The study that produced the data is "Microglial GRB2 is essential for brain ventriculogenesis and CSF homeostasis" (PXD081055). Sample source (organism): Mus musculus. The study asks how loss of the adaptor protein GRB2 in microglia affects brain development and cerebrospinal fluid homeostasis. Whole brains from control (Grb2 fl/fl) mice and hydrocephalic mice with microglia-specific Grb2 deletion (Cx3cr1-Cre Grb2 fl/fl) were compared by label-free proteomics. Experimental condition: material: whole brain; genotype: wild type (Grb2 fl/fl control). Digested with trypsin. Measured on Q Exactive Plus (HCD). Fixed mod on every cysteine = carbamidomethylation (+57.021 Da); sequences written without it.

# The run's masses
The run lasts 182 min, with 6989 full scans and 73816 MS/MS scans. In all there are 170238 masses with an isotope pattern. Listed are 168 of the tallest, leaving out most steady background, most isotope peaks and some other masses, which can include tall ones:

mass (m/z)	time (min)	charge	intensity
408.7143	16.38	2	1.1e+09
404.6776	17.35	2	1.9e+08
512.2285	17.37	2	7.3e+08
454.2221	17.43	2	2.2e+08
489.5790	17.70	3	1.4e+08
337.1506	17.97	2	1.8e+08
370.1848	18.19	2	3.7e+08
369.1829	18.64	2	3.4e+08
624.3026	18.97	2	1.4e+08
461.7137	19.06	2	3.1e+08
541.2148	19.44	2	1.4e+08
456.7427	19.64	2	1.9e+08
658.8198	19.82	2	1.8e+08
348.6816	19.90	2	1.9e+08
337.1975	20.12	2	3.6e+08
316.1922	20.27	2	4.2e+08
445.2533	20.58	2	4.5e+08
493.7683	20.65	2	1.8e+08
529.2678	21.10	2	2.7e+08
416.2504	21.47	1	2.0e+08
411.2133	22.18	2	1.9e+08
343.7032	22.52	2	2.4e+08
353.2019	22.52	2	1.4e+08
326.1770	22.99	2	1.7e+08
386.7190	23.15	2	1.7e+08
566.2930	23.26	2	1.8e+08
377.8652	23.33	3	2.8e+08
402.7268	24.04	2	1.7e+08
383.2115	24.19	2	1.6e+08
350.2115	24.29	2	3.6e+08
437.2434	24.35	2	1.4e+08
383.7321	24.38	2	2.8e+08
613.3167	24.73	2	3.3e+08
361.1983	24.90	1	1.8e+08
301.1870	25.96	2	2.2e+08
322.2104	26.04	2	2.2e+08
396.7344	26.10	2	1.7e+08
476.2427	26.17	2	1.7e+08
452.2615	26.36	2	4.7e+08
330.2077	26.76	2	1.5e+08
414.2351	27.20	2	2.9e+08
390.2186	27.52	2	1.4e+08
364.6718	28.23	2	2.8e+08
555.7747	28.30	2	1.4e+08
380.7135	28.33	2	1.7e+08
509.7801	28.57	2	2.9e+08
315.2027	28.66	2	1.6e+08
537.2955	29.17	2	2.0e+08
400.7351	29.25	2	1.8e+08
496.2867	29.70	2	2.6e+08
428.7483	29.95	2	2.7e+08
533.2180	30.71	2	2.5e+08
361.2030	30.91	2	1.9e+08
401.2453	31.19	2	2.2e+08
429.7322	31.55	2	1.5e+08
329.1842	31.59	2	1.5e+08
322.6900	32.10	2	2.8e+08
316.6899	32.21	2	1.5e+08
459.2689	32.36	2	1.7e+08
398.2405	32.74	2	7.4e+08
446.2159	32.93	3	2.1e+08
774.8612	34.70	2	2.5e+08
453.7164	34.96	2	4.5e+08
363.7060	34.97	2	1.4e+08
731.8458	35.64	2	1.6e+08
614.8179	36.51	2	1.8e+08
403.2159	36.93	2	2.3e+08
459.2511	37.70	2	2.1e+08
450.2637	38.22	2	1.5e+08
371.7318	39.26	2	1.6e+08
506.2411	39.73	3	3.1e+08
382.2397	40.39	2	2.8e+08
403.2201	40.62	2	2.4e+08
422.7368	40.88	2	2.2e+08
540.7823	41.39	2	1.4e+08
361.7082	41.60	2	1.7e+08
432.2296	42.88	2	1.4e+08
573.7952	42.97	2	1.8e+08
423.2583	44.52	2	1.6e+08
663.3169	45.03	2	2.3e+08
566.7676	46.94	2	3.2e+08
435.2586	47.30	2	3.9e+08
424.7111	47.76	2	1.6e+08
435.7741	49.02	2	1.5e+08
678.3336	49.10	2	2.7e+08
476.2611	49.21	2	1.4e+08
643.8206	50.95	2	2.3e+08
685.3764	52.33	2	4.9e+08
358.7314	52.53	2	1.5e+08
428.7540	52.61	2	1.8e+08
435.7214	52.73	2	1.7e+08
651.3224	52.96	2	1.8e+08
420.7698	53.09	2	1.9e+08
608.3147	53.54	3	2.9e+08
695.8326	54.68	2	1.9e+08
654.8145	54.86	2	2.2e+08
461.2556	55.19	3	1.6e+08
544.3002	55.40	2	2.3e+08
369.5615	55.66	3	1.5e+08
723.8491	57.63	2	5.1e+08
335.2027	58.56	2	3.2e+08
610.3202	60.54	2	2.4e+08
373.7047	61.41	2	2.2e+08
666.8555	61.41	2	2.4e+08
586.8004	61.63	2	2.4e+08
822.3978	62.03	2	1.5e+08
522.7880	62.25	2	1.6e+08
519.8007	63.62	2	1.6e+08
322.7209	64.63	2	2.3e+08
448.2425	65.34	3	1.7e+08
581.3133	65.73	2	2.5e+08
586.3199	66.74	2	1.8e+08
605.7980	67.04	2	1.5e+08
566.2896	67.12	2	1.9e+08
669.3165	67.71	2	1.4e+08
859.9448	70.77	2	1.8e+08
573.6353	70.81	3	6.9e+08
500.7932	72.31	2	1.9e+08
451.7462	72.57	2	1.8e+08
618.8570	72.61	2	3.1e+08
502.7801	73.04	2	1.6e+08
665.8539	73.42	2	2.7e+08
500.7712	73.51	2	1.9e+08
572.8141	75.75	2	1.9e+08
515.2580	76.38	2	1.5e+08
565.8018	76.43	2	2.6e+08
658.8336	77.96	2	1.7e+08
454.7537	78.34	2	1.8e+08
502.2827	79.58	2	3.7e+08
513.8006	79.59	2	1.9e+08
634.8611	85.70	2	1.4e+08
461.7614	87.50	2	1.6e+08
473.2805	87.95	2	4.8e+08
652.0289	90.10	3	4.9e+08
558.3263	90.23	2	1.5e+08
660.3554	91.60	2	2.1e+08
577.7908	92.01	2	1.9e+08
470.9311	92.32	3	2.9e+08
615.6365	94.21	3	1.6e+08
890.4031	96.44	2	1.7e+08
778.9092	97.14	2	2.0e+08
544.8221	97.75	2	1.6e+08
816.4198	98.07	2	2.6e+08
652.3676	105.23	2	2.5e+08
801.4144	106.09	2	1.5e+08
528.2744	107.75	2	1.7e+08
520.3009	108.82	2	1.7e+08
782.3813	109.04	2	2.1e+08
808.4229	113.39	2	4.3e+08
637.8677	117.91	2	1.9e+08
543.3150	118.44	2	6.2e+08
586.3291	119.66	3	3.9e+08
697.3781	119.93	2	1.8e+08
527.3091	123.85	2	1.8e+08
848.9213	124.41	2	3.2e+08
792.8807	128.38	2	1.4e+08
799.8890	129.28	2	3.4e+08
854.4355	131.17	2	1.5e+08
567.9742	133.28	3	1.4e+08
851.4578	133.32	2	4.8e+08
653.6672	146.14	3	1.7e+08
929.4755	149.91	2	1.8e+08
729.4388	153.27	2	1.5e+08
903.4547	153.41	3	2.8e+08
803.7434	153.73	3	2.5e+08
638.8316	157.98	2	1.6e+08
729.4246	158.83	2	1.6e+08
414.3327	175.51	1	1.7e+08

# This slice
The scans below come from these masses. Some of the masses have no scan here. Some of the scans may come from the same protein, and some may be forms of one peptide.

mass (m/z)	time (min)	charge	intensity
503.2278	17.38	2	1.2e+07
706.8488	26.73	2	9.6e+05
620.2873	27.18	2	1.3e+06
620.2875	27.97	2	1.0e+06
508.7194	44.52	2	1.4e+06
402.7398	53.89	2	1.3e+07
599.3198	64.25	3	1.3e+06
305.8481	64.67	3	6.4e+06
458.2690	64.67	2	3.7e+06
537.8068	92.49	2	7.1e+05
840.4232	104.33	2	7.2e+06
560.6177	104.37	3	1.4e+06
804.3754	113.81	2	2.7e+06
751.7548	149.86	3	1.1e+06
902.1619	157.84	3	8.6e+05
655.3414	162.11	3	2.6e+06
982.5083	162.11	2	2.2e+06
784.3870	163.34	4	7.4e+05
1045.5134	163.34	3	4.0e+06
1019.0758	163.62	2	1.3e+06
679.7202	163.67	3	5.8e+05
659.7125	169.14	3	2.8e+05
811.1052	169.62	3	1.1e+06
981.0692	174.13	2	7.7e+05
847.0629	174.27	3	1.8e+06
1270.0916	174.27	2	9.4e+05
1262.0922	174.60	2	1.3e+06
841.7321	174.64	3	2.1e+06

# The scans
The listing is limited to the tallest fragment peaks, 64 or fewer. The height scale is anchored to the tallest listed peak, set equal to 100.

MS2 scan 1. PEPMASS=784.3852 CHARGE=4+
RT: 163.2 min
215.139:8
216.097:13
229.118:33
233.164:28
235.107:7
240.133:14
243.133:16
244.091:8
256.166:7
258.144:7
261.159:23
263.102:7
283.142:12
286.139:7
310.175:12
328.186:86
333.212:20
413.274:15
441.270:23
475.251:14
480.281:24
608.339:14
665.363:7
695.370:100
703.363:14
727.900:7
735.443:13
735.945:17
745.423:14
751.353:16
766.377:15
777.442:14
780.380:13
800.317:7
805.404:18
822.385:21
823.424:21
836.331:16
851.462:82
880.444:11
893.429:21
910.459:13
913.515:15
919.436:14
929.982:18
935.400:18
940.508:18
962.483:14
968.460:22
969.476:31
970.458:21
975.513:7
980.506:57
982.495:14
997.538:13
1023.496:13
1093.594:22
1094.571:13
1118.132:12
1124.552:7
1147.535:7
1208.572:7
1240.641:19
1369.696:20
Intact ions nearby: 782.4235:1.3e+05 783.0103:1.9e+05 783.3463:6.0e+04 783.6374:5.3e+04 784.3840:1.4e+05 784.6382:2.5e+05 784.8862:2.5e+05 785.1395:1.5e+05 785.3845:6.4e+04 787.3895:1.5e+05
Hits:
1) VIDIFDTDGNGEVDFKEFIEGVSQFSVK, probability 99%
Source protein: Calcineurin subunit B type 1 (Ppp3r1, Q63810)
Peak labels: 215.139: internal IE-CO | 216.097: internal SQ | 229.118: internal ID | 233.164: internal IF-CO | 235.107: internal FS | 240.133: internal KE-H2O | 243.133: internal IE | 258.144: internal KE | 261.159: internal IF | 263.102: internal FD | 286.139: internal GEV | 310.175: b3-H2O | 328.186: b3 | 333.212: y3 | 413.274: a4 | 441.270: b4 | 480.281: y4 | 608.339: y5 | 695.370: y6 | 703.363: b6 | 851.462: y8 | 880.444: y15²⁺ | 919.436: b8 | 929.982: y16²⁺ | 962.483: y9-H2O | 980.506: y9 | 1093.594: y10 | 1369.696: y12

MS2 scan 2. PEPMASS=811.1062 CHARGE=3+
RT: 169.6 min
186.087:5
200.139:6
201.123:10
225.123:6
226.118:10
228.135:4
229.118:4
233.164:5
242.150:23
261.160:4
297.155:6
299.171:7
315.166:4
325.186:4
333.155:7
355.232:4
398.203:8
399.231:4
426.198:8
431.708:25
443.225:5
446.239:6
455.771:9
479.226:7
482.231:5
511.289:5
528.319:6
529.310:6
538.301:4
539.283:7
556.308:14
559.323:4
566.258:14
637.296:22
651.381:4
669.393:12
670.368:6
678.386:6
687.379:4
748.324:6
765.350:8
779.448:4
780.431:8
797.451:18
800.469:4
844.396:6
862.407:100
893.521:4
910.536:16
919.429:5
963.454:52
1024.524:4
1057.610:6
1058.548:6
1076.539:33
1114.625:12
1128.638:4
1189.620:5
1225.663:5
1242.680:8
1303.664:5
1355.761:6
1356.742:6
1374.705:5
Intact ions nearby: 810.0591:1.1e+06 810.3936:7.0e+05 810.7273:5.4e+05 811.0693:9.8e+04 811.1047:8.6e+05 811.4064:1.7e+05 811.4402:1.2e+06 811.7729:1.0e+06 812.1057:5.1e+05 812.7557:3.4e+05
Hits:
1) IQGSGILQLFANLLTPQASCTAK, probability 99%
Source protein: Rap1 GTPase-GDP dissociation stimulator 1 (Rap1gds1, E9Q912)
Peak labels: 186.087: internal QG | 200.139: y2-H2O | 201.123: y2-NH3 | 225.123: b2-NH3 | 226.118: internal PQ | 228.135: internal NL | 233.164: internal LF-CO | 242.150: b2 | 261.160: internal LF | 297.155: internal PQA | 299.171: b3 | 315.166: internal GSGI | 333.155: internal FAN | 355.232: internal ILQ | 398.203: internal TPQA | 426.198: b5-NH3 | 431.708: y8²⁺ | 443.225: b5 | 446.239: internal LFAN | 479.226: y4 | 482.231: y9²⁺ | 538.301: b6-H2O | 539.283: b6-NH3 | 556.308: b6 | 566.258: y5 | 637.296: y6 | 651.381: b7-H2O | 669.393: b7 | 748.324: y7-NH3 | 765.350: y7 | 780.431: b8-NH3 | 797.451: b8 | 844.396: y8-H2O | 862.407: y8 | 910.536: b9 | 963.454: y9 | 1057.610: b10 | 1076.539: y10 | 1128.638: b11 | 1189.620: y11 | 1225.663: b12-NH3 | 1242.680: b12 | 1303.664: y12 | 1355.761: b13 | 1374.705: y13

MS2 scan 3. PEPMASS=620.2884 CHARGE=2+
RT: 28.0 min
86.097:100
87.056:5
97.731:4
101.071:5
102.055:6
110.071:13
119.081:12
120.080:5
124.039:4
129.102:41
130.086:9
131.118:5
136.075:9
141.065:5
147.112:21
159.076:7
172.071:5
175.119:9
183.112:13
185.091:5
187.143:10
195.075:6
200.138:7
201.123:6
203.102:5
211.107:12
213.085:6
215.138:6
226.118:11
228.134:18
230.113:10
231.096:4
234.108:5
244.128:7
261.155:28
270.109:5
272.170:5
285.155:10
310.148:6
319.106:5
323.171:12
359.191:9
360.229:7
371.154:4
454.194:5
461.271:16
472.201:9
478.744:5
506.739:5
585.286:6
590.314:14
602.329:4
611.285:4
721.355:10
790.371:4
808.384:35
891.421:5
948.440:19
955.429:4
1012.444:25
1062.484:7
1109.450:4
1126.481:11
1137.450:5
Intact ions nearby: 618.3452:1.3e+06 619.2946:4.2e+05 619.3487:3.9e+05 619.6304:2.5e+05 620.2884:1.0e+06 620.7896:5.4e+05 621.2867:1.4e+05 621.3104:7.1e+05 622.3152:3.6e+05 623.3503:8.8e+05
Hits:
1) INGM(+15.99)SMETVNK, probability 99%
Source protein: Neural cell adhesion molecule L1 (L1cam, P11627)
Peak labels: 86.097: immonium L/I | 87.056: immonium N | 102.055: immonium E | 129.102: y1-H2O | 130.086: y1-NH3 | 147.112: y1 | 172.071: internal NG | 183.112: internal TV-H2O | 200.138: a2 | 201.123: internal TV | 203.102: internal ET-CO | 211.107: b2-NH3 | 213.085: internal ET-H2O | 228.134: b2 | 231.096: internal ET | 244.128: y2-NH3 | 261.155: y2 | 285.155: b3 | 319.106: internal NGM(+15.99) | 461.271: y4 | 590.314: y5 | 611.285: precursor-H2O²⁺ | 721.355: y6 | 790.371: y7-H2O | 808.384: y7 | 891.421: y8-CH4SO | 948.440: y9-CH4SO | 955.429: y8 | 1012.444: y9 | 1062.484: y10-CH4SO | 1109.450: y10-NH3 | 1126.481: y10

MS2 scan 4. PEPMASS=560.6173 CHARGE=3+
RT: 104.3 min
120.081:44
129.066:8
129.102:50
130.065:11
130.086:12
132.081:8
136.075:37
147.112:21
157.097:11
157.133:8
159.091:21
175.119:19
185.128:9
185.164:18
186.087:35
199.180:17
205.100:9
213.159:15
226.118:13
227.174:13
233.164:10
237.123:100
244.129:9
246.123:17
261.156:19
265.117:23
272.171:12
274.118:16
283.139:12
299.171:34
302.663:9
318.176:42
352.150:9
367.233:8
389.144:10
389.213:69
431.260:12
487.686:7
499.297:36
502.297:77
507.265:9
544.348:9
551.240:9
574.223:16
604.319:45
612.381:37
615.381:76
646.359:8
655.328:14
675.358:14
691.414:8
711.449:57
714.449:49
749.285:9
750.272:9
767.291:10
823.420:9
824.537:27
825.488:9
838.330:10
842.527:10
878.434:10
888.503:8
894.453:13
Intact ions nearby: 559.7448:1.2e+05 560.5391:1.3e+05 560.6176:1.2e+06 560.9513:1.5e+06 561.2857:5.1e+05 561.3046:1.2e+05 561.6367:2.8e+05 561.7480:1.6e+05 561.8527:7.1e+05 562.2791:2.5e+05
Hits:
1) TYSWDNAQVILAGNK, probability 99%
Source protein: Ras-related protein Rab-3C (Rab3c, P62823)
Peak labels: 129.066: internal AG | 129.102: y1-H2O | 130.086: y1-NH3 | 136.075: immonium Y | 147.112: y1 | 157.133: internal LA-CO | 159.091: immonium W | 185.128: internal LA | 185.164: internal VI-CO | 186.087: internal NA | 199.180: internal IL-CO | 213.159: internal VI | 227.174: internal IL | 237.123: a2 | 244.129: y2-NH3 | 246.123: internal SW-CO | 261.156: y2 | 265.117: b2 | 274.118: internal SW | 299.171: internal AQV | 318.176: y3 | 352.150: b3 | 389.144: internal SWD | 389.213: y4 | 502.297: y5 | 615.381: y6 | 714.449: y7 | 749.285: b6-H2O | 750.272: b6-NH3 | 767.291: b6 | 825.488: y8-NH3 | 838.330: b7

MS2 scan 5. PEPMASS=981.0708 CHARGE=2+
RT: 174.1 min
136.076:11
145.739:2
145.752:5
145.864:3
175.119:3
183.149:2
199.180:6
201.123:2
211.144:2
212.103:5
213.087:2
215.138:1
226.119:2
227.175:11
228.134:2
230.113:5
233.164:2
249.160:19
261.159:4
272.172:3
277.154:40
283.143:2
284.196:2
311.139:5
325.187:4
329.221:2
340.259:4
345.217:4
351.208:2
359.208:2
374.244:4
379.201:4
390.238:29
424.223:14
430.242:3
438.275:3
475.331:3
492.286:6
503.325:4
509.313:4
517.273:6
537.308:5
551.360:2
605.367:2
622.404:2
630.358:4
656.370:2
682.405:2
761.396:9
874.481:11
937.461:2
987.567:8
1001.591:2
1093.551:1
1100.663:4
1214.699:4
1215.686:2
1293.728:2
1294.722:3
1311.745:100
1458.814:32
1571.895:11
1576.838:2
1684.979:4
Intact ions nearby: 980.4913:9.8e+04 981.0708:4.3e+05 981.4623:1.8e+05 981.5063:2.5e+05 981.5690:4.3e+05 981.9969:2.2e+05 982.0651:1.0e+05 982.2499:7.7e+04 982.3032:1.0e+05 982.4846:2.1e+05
Hits:
1) YLLLFPNLLLMLSASPR, probability 99%
Source protein: Rho guanine nucleotide exchange factor 7 (Arhgef7, Q9ES28)
Peak labels: 136.076: immonium Y | 175.119: y1 | 199.180: internal LL-CO | 201.123: internal LS | 212.103: internal PN | 227.175: internal LL | 228.134: internal NL | 233.164: internal LF-CO | 249.160: a2 | 261.159: internal LF | 272.172: y2 | 277.154: b2 | 325.187: internal PNL | 340.259: internal LLL | 359.208: y3 | 374.244: internal LLF | 390.238: b3 | 430.242: y4 | 438.275: internal PNLL | 475.331: a4 | 503.325: b4 | 517.273: y5 | 630.358: y6 | 656.370: y12²⁺ | 761.396: y7 | 874.481: y8 | 987.567: y9 | 1100.663: y10 | 1214.699: y11 | 1293.728: y12-H2O | 1294.722: y12-NH3 | 1311.745: y12 | 1458.814: y13 | 1571.895: y14 | 1684.979: y15

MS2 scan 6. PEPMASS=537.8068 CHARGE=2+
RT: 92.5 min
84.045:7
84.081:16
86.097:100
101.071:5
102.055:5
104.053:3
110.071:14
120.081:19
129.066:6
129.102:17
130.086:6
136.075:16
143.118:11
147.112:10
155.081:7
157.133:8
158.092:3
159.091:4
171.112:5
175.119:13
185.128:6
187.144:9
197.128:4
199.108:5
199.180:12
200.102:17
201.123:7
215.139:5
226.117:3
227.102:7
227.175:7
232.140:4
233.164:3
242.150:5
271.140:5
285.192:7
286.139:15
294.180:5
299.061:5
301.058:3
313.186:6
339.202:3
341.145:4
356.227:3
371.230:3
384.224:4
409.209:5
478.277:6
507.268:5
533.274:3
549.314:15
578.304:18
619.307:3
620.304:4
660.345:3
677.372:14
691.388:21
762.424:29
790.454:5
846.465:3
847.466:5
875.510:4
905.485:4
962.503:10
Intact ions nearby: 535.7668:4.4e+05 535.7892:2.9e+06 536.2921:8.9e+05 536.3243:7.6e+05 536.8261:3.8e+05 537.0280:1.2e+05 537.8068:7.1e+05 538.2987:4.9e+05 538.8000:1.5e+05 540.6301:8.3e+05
Hits:
1) AGALAIANFAR, probability 99%
Source protein: Rap1 GTPase-GDP dissociation stimulator 1 (Rap1gds1, E9Q912)
Peak labels: 86.097: immonium L/I | 101.071: a2 | 120.081: immonium F | 129.066: b2 | 157.133: internal AL-CO | 158.092: y1-NH3 | 175.119: y1 | 185.128: internal AL | 200.102: b3 | 242.150: internal GAL | 285.192: a4 | 313.186: b4 | 356.227: a5 | 384.224: b5 | 507.268: y4 | 578.304: y5 | 691.388: y6 | 762.424: y7 | 875.510: y8

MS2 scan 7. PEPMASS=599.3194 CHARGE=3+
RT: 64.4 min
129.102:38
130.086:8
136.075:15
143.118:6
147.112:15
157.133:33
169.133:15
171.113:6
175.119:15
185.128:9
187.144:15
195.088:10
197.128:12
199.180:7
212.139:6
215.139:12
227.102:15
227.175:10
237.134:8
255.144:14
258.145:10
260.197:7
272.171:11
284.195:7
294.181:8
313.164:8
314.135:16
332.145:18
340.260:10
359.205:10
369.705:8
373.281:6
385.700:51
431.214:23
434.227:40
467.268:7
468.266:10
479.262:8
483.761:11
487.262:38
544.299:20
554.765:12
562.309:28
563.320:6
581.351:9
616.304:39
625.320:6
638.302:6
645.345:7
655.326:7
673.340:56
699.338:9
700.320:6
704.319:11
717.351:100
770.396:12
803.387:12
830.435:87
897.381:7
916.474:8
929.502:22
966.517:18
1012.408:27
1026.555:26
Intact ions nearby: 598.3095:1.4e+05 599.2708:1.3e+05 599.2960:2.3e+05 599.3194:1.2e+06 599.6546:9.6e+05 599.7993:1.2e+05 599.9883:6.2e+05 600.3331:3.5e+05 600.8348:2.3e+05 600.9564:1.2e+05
Hits:
1) GHHVLEPPVITEQSPR, probability 99%
Source protein: Neural cell adhesion molecule L1 (L1cam, P11627)
Peak labels: 169.133: internal PV-CO | 175.119: y1 | 187.144: internal IT-CO | 195.088: b2 | 197.128: internal PV | 215.139: internal IT | 227.102: internal EP | 237.134: internal HV | 255.144: y2-NH3 | 272.171: y2 | 294.181: internal PPV | 314.135: b3-H2O | 332.145: b3 | 359.205: y3 | 385.700: b7²⁺ | 431.214: b4 | 434.227: b8²⁺ | 479.262: internal HVLE | 483.761: b9²⁺ | 487.262: y4 | 544.299: b5 | 562.309: y10²⁺ | 616.304: y5 | 645.345: a6 | 655.326: b6-H2O | 673.340: b6 | 699.338: y6-H2O | 700.320: y6-NH3 | 717.351: y6 | 770.396: b7 | 830.435: y7 | 929.502: y8 | 966.517: b9 | 1026.555: y9

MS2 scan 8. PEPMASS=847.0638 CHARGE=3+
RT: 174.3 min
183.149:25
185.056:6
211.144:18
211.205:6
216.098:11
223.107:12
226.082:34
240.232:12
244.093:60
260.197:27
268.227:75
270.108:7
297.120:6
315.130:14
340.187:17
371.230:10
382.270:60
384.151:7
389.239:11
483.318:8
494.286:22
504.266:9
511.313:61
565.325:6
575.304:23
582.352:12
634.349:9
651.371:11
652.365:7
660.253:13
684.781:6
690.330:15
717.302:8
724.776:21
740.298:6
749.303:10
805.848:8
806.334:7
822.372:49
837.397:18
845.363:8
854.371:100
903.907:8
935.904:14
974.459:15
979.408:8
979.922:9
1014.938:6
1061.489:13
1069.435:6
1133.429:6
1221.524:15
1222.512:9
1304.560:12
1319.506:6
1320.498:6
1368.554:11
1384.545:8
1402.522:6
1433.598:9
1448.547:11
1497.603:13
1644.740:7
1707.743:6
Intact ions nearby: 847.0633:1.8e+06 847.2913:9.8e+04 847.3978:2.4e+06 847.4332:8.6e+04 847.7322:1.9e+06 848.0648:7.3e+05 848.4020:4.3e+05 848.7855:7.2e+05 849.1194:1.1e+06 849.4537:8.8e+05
Hits:
1) (+210.20)-GNEASYPLEM(+15.99)CSHFDADEIK, probability 85%
Source protein: Calcineurin subunit B type 1 (Ppp3r1, Q63810)
Peak labels: 183.149: internal PL-CO | 211.144: internal PL | 216.098: internal NE-CO | 226.082: internal NE-H2O | 240.232: a1 | 244.093: internal NE | 260.197: y2 | 268.227: b1 | 297.120: internal NEA-H2O | 315.130: internal NEA | 340.187: internal PLE | 371.230: y3-H2O | 382.270: b2 | 389.239: y3 | 483.318: a3 | 494.286: b3-NH3 | 504.266: y4 | 511.313: b3 | 565.325: b4-NH3 | 575.304: y5 | 582.352: b4 | 651.371: b5-H2O | 684.781: y11²⁺ | 690.330: y6 | 717.302: y12-CH4SO²⁺ | 740.298: y12-H2O²⁺ | 749.303: y12²⁺ | 805.848: y13²⁺ | 822.372: y14-CH4SO²⁺ | 837.397: y7 | 845.363: y14-H2O²⁺ | 854.371: y14²⁺ | 903.907: y15-CH4SO²⁺ | 935.904: y15²⁺ | 974.459: y8 | 1014.938: y17²⁺ | 1061.489: y9 | 1221.524: y10 | 1304.560: y11-CH4SO | 1368.554: y11 | 1433.598: y12-CH4SO | 1497.603: y12 | 1707.743: y14

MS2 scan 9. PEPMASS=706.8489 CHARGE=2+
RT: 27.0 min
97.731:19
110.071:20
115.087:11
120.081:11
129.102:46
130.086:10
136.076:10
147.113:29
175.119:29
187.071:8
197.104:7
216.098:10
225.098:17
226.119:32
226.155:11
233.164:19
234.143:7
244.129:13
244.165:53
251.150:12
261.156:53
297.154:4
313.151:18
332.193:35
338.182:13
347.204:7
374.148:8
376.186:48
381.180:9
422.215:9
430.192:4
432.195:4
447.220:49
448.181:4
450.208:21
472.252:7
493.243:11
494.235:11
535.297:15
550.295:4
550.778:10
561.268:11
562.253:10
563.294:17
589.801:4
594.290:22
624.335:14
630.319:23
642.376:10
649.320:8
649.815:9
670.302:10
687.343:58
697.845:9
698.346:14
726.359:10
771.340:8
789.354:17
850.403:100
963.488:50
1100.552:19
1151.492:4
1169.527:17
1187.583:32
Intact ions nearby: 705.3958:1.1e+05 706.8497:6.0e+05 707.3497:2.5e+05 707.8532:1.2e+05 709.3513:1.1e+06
Hits:
1) PQSHLYGPGETAR, probability 99%
Source protein: Neural cell adhesion molecule L1 (L1cam, P11627)
Peak labels: 110.071: immonium H | 136.076: immonium Y | 175.119: y1 | 187.071: internal GE | 197.104: internal SH-CO | 216.098: internal QS | 225.098: internal SH | 226.119: b2 | 251.150: internal HL | 313.151: b3 | 338.182: internal SHL | 347.204: y3 | 422.215: a4 | 432.195: b4-H2O | 450.208: b4 | 535.297: a5 | 550.778: y10²⁺ | 563.294: b5 | 594.290: y11²⁺ | 630.319: y6 | 649.320: y12-H2O²⁺ | 649.815: y12-NH3²⁺ | 687.343: y7 | 697.845: precursor-H2O²⁺ | 698.346: precursor-NH3²⁺ | 726.359: b6 | 850.403: y8 | 963.488: y9 | 1100.552: y10 | 1187.583: y11

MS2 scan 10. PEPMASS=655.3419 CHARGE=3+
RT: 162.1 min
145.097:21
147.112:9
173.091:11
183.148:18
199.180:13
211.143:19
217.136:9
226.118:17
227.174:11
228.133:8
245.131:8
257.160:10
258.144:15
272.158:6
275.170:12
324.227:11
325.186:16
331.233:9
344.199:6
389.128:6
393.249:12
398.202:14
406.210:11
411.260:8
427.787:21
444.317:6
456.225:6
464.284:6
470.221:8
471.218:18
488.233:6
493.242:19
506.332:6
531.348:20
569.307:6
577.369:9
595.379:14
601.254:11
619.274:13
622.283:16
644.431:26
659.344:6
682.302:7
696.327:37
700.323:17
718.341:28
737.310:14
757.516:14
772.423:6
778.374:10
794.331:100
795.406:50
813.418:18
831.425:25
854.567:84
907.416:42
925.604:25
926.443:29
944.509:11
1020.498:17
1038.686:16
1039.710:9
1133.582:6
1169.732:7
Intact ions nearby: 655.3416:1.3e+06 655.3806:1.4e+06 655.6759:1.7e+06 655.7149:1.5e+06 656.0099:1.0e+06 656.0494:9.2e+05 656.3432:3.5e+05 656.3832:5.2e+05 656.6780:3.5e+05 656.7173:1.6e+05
Hits:
1) TASDLMVLLLLGDESMQK, probability 99%
Source protein: Rap1 GTPase-GDP dissociation stimulator 1 (Rap1gds1, E9Q912)
Peak labels: 145.097: a2 | 147.112: y1 | 173.091: b2 | 199.180: internal LL-CO | 217.136: internal LM-CO | 227.174: internal LL | 245.131: internal LM | 257.160: y2-H2O | 258.144: y2-NH3 | 275.170: y2 | 344.199: internal LMV | 389.128: internal GDES | 406.210: y3 | 470.221: b5-H2O | 488.233: b5 | 493.242: y4 | 619.274: b6 | 622.283: y5 | 718.341: b7 | 737.310: y6 | 794.331: y7 | 813.418: b8-H2O | 831.425: b8 | 907.416: y8 | 944.509: b9 | 1020.498: y9 | 1133.582: y10
Probable co-eluting peptide: INQDPQVMLAPLISIALK [z=3] - 228.133: b2 | 331.233: y3 | 444.317: y4 | 471.218: b4 | 531.348: y5 | 644.431: y6 | 696.327: b6 | 757.516: y7 | 854.567: y8 | 925.604: y9 | 926.443: b8 | 1038.686: y10 | 1169.732: y11

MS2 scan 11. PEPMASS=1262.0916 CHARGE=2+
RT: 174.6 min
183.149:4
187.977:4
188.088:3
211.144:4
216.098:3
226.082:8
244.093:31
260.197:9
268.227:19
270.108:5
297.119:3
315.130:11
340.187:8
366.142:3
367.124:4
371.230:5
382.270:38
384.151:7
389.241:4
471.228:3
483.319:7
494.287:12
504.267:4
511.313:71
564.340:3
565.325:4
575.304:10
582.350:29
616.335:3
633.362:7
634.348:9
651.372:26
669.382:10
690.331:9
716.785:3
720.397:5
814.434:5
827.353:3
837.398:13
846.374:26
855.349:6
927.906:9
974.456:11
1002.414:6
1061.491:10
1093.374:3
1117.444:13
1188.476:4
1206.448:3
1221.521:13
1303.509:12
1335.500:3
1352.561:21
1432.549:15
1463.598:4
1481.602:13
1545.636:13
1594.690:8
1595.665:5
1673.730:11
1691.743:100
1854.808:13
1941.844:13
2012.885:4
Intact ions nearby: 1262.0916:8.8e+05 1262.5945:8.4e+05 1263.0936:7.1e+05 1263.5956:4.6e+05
Compared with scan 8, the neutral mass is about 16.00 Da lighter. The peaks in common include that scan's y3, y4, y5, y6, y7, y8, y9 and y10. Shifted by that mass, divided by the ion's charge: scan 8's y11 to 1352.561, y12 to 1481.602, y14 to 1691.743, y14²⁺ to 846.374, y15²⁺ to 927.906.
Hits:
1) (+210.20)-GNEASYPLEMCSHFDADEIK, probability 90%
Source protein: Calcineurin subunit B type 1 (Ppp3r1, Q63810)
Peak labels: 183.149: internal PL-CO | 211.144: internal PL | 216.098: internal NE-CO | 226.082: internal NE-H2O | 244.093: internal NE | 260.197: y2 | 268.227: b1 | 297.119: internal NEA-H2O | 315.130: internal NEA | 340.187: internal PLE | 371.230: y3-H2O | 382.270: b2 | 389.241: y3 | 471.228: internal PLEM | 483.319: a3 | 494.287: b3-NH3 | 504.267: y4 | 511.313: b3 | 564.340: b4-H2O | 565.325: b4-NH3 | 575.304: y5 | 582.350: b4 | 651.372: b5-H2O | 669.382: b5 | 690.331: y6 | 814.434: b6-H2O | 837.398: y7 | 846.374: y14²⁺ | 927.906: y15²⁺ | 974.456: y8 | 1061.491: y9 | 1221.521: y10 | 1352.561: y11 | 1463.598: y12-H2O | 1481.602: y12 | 1594.690: y13 | 1673.730: y14-H2O | 1691.743: y14 | 1854.808: y15 | 1941.844: y16 | 2012.885: y17

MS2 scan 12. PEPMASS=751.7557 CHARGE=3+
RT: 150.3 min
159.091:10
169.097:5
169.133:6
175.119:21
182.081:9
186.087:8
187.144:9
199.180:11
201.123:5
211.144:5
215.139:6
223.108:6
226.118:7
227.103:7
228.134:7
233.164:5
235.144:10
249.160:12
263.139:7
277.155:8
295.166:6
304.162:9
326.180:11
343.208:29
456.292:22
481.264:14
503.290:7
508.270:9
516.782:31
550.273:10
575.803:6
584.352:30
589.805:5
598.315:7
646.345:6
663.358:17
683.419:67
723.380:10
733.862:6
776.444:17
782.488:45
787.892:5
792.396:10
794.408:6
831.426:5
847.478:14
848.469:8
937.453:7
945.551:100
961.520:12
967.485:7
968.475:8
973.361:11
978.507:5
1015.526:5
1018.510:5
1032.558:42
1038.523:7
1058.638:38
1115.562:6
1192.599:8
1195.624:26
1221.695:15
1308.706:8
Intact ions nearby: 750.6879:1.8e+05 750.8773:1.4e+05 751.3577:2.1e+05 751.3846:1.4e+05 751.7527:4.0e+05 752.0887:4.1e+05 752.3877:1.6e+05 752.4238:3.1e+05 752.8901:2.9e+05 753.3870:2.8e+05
Hits:
1) NQHGLLLANAYIYVVQLPAR, probability 99%
Source protein: Neural cell adhesion molecule L1 (L1cam, P11627)
Peak labels: 169.097: internal PA | 175.119: y1 | 186.087: internal AN | 211.144: internal LP | 228.134: internal VQ | 235.144: internal YV-CO | 249.160: internal YI-CO | 263.139: internal YV | 277.155: internal YI | 326.180: y3-NH3 | 343.208: y3 | 456.292: y4 | 481.264: b9²⁺ | 508.270: b10-NH3²⁺ | 516.782: b10²⁺ | 550.273: b5 | 584.352: y5 | 589.805: b11-NH3²⁺ | 598.315: b11²⁺ | 646.345: b12-NH3²⁺ | 663.358: b6 | 683.419: y6 | 776.444: b7 | 782.488: y7 | 847.478: b8 | 945.551: y8 | 961.520: b9 | 1015.526: b10-NH3 | 1032.558: b10 | 1058.638: y9 | 1195.624: b11 | 1221.695: y10 | 1308.706: b12

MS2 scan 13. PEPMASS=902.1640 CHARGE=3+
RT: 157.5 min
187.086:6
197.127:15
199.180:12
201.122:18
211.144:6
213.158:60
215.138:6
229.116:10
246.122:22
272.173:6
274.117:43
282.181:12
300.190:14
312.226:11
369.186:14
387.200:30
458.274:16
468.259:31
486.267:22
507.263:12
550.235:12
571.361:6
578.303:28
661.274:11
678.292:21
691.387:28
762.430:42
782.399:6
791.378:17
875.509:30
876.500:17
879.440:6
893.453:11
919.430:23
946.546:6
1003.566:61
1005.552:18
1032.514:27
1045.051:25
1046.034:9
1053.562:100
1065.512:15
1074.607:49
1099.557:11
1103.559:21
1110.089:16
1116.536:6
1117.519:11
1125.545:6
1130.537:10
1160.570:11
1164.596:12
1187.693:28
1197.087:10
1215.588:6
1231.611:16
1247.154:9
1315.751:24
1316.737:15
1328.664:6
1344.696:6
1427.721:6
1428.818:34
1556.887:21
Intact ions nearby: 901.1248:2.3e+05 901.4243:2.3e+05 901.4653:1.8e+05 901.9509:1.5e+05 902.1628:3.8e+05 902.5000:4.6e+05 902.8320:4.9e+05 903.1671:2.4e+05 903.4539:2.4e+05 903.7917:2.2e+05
Relative to scan 6, the neutral mass is about 1629.87 Da heavier. Recurring here: that scan's y4, y5, y6, y7 and y8.
Hits:
1) VLSWIPSNNHQLQLAGALAIANFAR, probability 99%
Source protein: Rap1 GTPase-GDP dissociation stimulator 1 (Rap1gds1, E9Q912)
Peak labels: 201.122: internal LS | 211.144: internal IP | 213.158: b2 | 246.122: internal SW-CO | 274.117: internal SW | 282.181: b3-H2O | 300.190: b3 | 387.200: internal LSW | 458.274: a4 | 468.259: b4-H2O | 486.267: b4 | 507.263: y4 | 550.235: internal PSNNH | 578.303: y5 | 678.292: internal PSNNHQ | 691.387: y6 | 762.430: y7 | 875.509: y8 | 946.546: y9 | 1003.566: y10 | 1045.051: y20-NH3²⁺ | 1053.562: y20²⁺ | 1074.607: y11 | 1110.089: y21²⁺ | 1187.693: y12 | 1315.751: y13 | 1428.818: y14 | 1556.887: y15

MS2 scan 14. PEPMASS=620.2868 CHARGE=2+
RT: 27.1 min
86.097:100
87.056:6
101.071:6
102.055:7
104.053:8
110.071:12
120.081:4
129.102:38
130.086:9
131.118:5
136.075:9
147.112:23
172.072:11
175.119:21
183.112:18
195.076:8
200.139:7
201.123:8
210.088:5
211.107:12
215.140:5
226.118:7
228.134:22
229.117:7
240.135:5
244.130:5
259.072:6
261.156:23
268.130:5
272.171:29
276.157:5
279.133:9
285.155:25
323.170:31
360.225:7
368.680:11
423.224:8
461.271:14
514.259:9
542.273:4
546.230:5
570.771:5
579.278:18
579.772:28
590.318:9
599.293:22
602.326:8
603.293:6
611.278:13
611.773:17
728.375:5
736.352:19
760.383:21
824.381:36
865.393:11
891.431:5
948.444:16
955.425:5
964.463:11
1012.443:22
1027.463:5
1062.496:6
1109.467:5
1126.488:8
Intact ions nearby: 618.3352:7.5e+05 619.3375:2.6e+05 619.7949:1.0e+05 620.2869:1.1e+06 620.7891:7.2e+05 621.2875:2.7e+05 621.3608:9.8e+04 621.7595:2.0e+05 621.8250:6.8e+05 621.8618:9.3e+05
The same precursor as scan 3. A modification may sit on another residue here, which would move the fragments between the two sites. Shared peaks include that scan's b3, y1, y2, y4, y5, y8, y9 and y10.
Hits:
1) INGMSM(+15.99)ETVNK, probability 99%
Source protein: Neural cell adhesion molecule L1 (L1cam, P11627)
Peak labels: 86.097: immonium L/I | 87.056: immonium N | 102.055: immonium E | 104.053: immonium M | 129.102: y1-H2O | 130.086: y1-NH3 | 147.112: y1 | 172.072: internal NG | 183.112: internal TV-H2O | 200.139: a2 | 201.123: internal TV | 211.107: b2-NH3 | 228.134: b2 | 244.130: y2-NH3 | 261.156: y2 | 268.130: b3-NH3 | 285.155: b3 | 360.225: y3 | 461.271: y4 | 590.318: y5 | 611.278: precursor-H2O²⁺ | 611.773: precursor-NH3²⁺ | 760.383: y7-CH4SO | 824.381: y7 | 948.444: y9-CH4SO | 955.425: y8 | 1012.443: y9 | 1109.467: y10-NH3 | 1126.488: y10

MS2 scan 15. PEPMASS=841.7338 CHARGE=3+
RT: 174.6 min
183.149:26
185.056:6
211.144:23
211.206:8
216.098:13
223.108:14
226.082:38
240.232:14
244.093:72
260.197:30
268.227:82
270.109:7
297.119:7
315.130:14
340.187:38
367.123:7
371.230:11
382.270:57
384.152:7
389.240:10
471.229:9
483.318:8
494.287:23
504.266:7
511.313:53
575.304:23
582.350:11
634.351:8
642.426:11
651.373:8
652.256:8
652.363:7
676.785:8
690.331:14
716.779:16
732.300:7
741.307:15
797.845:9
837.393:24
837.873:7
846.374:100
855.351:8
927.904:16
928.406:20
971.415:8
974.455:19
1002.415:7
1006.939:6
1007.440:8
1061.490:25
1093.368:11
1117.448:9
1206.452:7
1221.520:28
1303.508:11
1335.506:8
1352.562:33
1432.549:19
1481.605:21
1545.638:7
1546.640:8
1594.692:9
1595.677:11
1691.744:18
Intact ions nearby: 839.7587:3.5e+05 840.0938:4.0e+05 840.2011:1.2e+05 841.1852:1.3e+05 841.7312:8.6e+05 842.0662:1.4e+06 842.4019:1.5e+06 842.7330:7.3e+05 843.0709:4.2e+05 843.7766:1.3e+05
The same neutral mass as scan 11, at another charge and at about the same time. Shared peaks include scan 11's y9, y10, y11, y12, y13, y14, y14²⁺ and y15²⁺.
Hits:
1) (+210.20)-GNEASYPLEMCSHFDADEIK, probability 85%
Source protein: Calcineurin subunit B type 1 (Ppp3r1, Q63810)
Peak labels: 183.149: internal PL-CO | 211.144: internal PL | 216.098: internal NE-CO | 226.082: internal NE-H2O | 240.232: a1 | 244.093: internal NE | 260.197: y2 | 268.227: b1 | 297.119: internal NEA-H2O | 315.130: internal NEA | 340.187: internal PLE | 371.230: y3-H2O | 382.270: b2 | 389.240: y3 | 471.229: internal PLEM | 483.318: a3 | 494.287: b3-NH3 | 504.266: y4 | 511.313: b3 | 575.304: y5 | 582.350: b4 | 651.373: b5-H2O | 676.785: y11²⁺ | 690.331: y6 | 732.300: y12-H2O²⁺ | 741.307: y12²⁺ | 797.845: y13²⁺ | 837.393: y7 | 846.374: y14²⁺ | 927.904: y15²⁺ | 928.406: y15²⁺ 13C | 971.415: y16²⁺ | 974.455: y8 | 1006.939: y17²⁺ | 1007.440: y17²⁺ 13C | 1061.490: y9 | 1221.520: y10 | 1352.562: y11 | 1481.605: y12 | 1594.692: y13 | 1691.744: y14

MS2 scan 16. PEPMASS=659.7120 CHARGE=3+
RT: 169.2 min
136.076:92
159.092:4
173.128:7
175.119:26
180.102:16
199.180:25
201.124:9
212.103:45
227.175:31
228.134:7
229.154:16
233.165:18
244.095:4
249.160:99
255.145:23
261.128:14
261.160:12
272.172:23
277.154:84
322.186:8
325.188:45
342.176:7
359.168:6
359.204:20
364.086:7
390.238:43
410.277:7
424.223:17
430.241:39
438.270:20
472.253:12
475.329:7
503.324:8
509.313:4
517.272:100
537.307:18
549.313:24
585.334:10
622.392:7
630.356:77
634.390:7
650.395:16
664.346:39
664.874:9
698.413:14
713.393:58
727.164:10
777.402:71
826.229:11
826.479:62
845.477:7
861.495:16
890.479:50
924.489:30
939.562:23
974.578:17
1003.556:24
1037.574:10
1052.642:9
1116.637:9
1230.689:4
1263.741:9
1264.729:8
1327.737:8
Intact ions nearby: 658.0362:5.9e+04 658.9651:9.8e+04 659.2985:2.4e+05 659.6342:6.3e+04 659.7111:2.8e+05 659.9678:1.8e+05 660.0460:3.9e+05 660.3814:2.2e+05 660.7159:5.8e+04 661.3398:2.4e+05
Compared with scan 5, the neutral mass is about 15.99 Da heavier. Shared peaks include scan 5's b3, b4, y1, y2, y3, y4, y5 and y6. Shifted by that mass: that scan's y7 to 777.402, y8 to 890.479, y9 to 1003.556, y10 to 1116.637, y11 to 1230.689.
Hits:
1) YLLLFPNLLLM(+15.99)LSASPR, probability 99%
Source protein: Rho guanine nucleotide exchange factor 7 (Arhgef7, Q9ES28)
Peak labels: 136.076: immonium Y | 173.128: internal LS-CO | 175.119: y1 | 199.180: internal LL-CO | 201.124: internal LS | 212.103: internal PN | 227.175: internal LL | 228.134: internal NL | 233.165: internal LF-CO | 249.160: a2 | 255.145: y2-NH3 | 261.128: internal LM(+15.99) | 261.160: internal LF | 272.172: y2 | 277.154: b2 | 325.188: internal PNL | 342.176: y3-NH3 | 359.204: y3 | 390.238: b3 | 430.241: y4 | 438.270: internal PNLL | 472.253: internal LFPN | 475.329: a4 | 503.324: b4 | 517.272: y5 | 630.356: y6 | 650.395: b5 | 713.393: y7-CH4SO | 777.402: y7 | 826.479: y8-CH4SO | 861.495: b7 | 890.479: y8 | 939.562: y9-CH4SO | 974.578: b8 | 1003.556: y9 | 1052.642: y10-CH4SO | 1116.637: y10 | 1230.689: y11 | 1263.741: y12-CH4SO | 1327.737: y12

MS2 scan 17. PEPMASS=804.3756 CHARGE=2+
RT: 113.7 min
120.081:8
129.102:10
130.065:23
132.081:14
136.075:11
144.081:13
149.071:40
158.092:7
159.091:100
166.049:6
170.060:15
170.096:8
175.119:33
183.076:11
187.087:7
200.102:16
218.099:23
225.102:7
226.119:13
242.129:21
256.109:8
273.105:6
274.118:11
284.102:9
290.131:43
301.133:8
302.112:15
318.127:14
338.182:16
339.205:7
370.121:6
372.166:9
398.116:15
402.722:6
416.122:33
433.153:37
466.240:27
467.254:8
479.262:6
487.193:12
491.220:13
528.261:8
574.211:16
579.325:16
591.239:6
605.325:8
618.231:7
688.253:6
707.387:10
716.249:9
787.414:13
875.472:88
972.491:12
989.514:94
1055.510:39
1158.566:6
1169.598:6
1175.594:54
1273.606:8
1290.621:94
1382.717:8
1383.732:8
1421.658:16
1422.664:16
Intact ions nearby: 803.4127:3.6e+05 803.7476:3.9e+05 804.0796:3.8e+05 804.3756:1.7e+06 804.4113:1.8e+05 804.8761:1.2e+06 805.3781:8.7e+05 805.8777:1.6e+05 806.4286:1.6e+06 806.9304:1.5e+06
Hits:
1) WMDWNAPQIQYR, probability 99%
Source protein: Neural cell adhesion molecule L1 (L1cam, P11627)
Peak labels: 136.075: immonium Y | 158.092: y1-NH3 | 159.091: immonium W | 175.119: y1 | 226.119: internal PQ | 274.118: internal DW-CO | 290.131: a2 | 302.112: internal DW | 318.127: b2 | 338.182: y2 | 339.205: internal PQI | 372.166: internal WNA | 402.722: y6²⁺ | 433.153: b3 | 466.240: y3 | 487.193: internal DWNA | 579.325: y4 | 707.387: y5 | 716.249: b5-NH3 | 787.414: y6-NH3 | 875.472: y7 | 972.491: y8-NH3 | 989.514: y8 | 1158.566: y9-NH3 | 1175.594: y9 | 1290.621: y10 | 1421.658: y11 | 1422.664: y11 13C

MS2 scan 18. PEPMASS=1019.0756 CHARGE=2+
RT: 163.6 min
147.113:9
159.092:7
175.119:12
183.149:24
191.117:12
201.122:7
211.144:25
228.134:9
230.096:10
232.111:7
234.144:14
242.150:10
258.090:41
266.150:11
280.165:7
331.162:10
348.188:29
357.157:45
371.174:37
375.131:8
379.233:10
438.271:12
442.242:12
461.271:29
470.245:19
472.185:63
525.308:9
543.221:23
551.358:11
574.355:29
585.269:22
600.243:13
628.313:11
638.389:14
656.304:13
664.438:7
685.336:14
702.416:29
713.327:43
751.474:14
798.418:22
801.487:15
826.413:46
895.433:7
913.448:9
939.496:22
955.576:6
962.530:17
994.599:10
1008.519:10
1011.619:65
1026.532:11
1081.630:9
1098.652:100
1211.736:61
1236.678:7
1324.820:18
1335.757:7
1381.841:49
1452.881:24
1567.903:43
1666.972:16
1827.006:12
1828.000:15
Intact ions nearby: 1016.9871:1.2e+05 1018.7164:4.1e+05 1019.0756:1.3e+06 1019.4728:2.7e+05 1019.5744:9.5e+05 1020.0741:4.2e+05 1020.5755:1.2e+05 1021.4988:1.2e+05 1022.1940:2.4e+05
Hits:
1) IPCVDAGLISPLVQLLNSK, probability 99%
Source protein: Rap1 GTPase-GDP dissociation stimulator 1 (Rap1gds1, E9Q912)
Peak labels: 147.113: y1 | 183.149: a2 | 201.122: internal IS | 211.144: b2 | 228.134: internal VQ | 230.096: internal PC-CO | 234.144: y2 | 242.150: internal QL | 258.090: internal PC | 331.162: y3-NH3 | 348.188: y3 | 357.157: internal PCV | 371.174: b3 | 375.131: internal CVD | 438.271: internal PLVQ | 461.271: y4 | 470.245: b4 | 472.185: internal PCVD | 543.221: internal PCVDA | 551.358: internal PLVQL | 574.355: y5 | 585.269: b5 | 600.243: internal PCVDAG | 628.313: a6 | 656.304: b6 | 664.438: internal PLVQLL | 685.336: a7 | 702.416: y6 | 713.327: b7 | 798.418: a8 | 801.487: y7 | 826.413: b8 | 939.496: b9 | 962.530: y18²⁺ | 994.599: y9-NH3 | 1008.519: b10-H2O | 1011.619: y9 | 1026.532: b10 | 1081.630: y10-NH3 | 1098.652: y10 | 1211.736: y11 | 1236.678: b12 | 1324.820: y12 | 1381.841: y13 | 1452.881: y14 | 1567.903: y15 | 1666.972: y16 | 1827.006: y17 | 1828.000: y17 13C

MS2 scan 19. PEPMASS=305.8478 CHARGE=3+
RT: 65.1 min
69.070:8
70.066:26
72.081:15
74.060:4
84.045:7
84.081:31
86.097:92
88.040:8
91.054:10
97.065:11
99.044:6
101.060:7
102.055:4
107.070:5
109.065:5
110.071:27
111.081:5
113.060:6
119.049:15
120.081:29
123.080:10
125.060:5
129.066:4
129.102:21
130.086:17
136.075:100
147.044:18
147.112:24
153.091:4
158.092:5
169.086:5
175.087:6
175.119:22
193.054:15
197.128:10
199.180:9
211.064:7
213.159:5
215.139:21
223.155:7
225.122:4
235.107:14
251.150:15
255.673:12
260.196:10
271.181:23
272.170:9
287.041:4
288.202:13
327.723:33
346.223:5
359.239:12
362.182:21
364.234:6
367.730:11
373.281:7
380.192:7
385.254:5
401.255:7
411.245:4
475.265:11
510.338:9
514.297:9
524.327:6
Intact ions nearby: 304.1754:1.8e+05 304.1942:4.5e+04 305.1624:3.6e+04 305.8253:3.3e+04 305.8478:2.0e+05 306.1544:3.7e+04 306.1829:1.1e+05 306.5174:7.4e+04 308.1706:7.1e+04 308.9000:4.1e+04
Hits:
1) YEIHLIK, probability 98%
Source protein: Neural cell adhesion molecule L1 (L1cam, P11627)
Peak labels: 74.060: y1²⁺ | 84.045: immonium E-H2O | 84.081: immonium K-NH3 | 86.097: immonium L/I | 102.055: immonium E | 110.071: immonium H | 129.102: y1-H2O | 130.086: y1-NH3 | 136.075: immonium Y | 147.112: y1 | 255.673: y4²⁺ | 260.196: y2 | 362.182: internal EIH-H2O | 364.234: internal IHL | 367.730: y6-H2O²⁺ | 373.281: y3 | 380.192: internal EIH | 510.338: y4

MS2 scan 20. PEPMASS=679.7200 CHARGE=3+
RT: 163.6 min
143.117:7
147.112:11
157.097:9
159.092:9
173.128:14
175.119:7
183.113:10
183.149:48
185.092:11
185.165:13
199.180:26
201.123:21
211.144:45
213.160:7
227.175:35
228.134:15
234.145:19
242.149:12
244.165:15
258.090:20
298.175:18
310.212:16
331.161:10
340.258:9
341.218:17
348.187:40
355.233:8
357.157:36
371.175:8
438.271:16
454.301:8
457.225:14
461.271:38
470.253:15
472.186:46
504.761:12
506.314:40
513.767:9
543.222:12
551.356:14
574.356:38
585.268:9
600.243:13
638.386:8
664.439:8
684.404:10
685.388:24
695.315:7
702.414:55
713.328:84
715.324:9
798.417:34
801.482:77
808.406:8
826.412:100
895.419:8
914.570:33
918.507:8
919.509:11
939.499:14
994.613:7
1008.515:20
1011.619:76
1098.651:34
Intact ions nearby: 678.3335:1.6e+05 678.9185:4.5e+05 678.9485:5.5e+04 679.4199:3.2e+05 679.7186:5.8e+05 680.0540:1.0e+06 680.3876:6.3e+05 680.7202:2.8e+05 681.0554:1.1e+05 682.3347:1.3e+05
Same neutral mass as scan 18, in a different charge state and at about the same time. The peaks in common include scan 18's y2, y3, y4, y5, y6, y7, y9 and y10.
Hits:
1) IPCVDAGLISPLVQLLNSK, probability 99%
Source protein: Rap1 GTPase-GDP dissociation stimulator 1 (Rap1gds1, E9Q912)
Peak labels: 147.112: y1 | 157.097: internal SP-CO | 173.128: internal IS-CO | 183.113: internal IS-H2O | 183.149: a2 | 185.092: internal SP | 185.165: internal LV-CO | 199.180: internal LI-CO | 201.123: internal IS | 211.144: b2 | 213.160: internal LV | 227.175: internal LI | 228.134: internal VQ | 234.145: y2 | 242.149: internal QL | 258.090: internal PC | 298.175: internal ISP | 310.212: internal PLV | 331.161: y3-NH3 | 341.218: internal LVQ | 348.187: y3 | 355.233: internal QLL | 357.157: internal PCV | 371.175: b3 | 438.271: internal PLVQ | 454.301: internal LVQL | 461.271: y4 | 472.186: internal PCVD | 506.314: y9²⁺ | 543.222: internal PCVDA | 551.356: internal PLVQL | 574.356: y5 | 585.268: b5 | 600.243: internal PCVDAG | 664.439: internal PLVQLL | 684.404: y6-H2O | 685.388: y6-NH3 | 695.315: b7-H2O | 702.414: y6 | 713.328: b7 | 798.417: a8 | 801.482: y7 | 808.406: b8-H2O | 826.412: b8 | 914.570: y8 | 939.499: b9 | 1008.515: b10-H2O | 1011.619: y9 | 1098.651: y10

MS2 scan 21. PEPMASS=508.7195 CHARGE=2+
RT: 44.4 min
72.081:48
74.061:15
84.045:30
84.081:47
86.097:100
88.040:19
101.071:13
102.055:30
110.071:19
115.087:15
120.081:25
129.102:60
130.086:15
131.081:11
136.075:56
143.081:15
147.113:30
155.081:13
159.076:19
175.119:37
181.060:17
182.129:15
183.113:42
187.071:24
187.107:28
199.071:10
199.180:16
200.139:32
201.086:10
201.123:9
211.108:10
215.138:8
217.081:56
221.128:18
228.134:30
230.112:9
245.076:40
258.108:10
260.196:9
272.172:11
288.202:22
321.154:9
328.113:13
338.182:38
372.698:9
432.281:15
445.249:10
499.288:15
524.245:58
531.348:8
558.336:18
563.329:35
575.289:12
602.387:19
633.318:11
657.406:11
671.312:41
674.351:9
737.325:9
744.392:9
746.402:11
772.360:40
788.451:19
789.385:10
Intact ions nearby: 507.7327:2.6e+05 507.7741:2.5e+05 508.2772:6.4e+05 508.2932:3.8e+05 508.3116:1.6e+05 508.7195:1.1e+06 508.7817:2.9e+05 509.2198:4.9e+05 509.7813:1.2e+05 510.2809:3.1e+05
Hits:
1) DETFGEYR, probability 99%
Source protein: Neural cell adhesion molecule L1 (L1cam, P11627) (or a close relative)
Peak labels: 74.061: immonium T | 84.045: immonium E-H2O | 88.040: a1 | 102.055: immonium E | 120.081: immonium F | 136.075: immonium Y | 175.119: y1 | 217.081: a2 | 245.076: b2 | 321.154: y2-NH3 | 328.113: b3-H2O | 338.182: y2 | 524.245: y4 | 671.312: y5 | 772.360: y6

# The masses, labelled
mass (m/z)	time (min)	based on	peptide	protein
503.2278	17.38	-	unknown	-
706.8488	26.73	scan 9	PQSHLYGPGETAR	L1cam
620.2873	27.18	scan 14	INGMSM(+15.99)ETVNK	L1cam
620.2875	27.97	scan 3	INGM(+15.99)SMETVNK	L1cam
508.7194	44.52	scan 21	DETFGEYR	L1cam (or a close relative)
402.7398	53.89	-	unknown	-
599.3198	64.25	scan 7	GHHVLEPPVITEQSPR	L1cam
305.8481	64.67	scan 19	YEIHLIK	L1cam
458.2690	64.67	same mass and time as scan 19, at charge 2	YEIHLIK	L1cam
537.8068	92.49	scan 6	AGALAIANFAR	Rap1gds1
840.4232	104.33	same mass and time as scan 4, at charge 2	TYSWDNAQVILAGNK	Rab3c
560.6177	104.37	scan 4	TYSWDNAQVILAGNK	Rab3c
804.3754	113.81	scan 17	WMDWNAPQIQYR	L1cam
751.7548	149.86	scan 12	NQHGLLLANAYIYVVQLPAR	L1cam
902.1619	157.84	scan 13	VLSWIPSNNHQLQLAGALAIANFAR	Rap1gds1
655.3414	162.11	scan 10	TASDLMVLLLLGDESMQK	Rap1gds1
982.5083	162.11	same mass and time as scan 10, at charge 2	TASDLMVLLLLGDESMQK	Rap1gds1
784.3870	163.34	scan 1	VIDIFDTDGNGEVDFKEFIEGVSQFSVK	Ppp3r1
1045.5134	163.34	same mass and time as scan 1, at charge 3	VIDIFDTDGNGEVDFKEFIEGVSQFSVK	Ppp3r1
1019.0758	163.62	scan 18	IPCVDAGLISPLVQLLNSK	Rap1gds1
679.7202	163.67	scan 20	IPCVDAGLISPLVQLLNSK	Rap1gds1
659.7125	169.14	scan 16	YLLLFPNLLLM(+15.99)LSASPR	Arhgef7
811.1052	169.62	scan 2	IQGSGILQLFANLLTPQASCTAK	Rap1gds1
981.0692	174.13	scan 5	YLLLFPNLLLMLSASPR	Arhgef7
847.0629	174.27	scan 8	(+210.20)-GNEASYPLEM(+15.99)CSHFDADEIK	Ppp3r1
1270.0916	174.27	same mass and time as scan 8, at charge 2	(+210.20)-GNEASYPLEM(+15.99)CSHFDADEIK	Ppp3r1
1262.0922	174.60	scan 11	(+210.20)-GNEASYPLEMCSHFDADEIK	Ppp3r1
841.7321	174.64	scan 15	(+210.20)-GNEASYPLEMCSHFDADEIK	Ppp3r1

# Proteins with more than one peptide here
- Scans 1, 8, 11 and 15: 2 peptides of Calcineurin subunit B type 1 (Ppp3r1, Q63810). These scans cover residues 2-21 and 58-85 of its 170 residues.
- Scans 2, 6, 10, 13, 18 and 20: 5 peptides of Rap1 GTPase-GDP dissociation stimulator 1 (Rap1gds1, E9Q912). These scans cover residues 45-67, 83-101, 291-308 and 321-345 of its 607 residues.
- Scans 3, 7, 9, 12, 14, 17, 19 and 21: 7 peptides of Neural cell adhesion molecule L1 (L1cam, P11627). These scans cover residues 28-43, 338-350, 367-377, 407-426, 739-750, 1088-1094 and 1173-1180 of its 1260 residues. 1 of the peptides could also come from a close relative.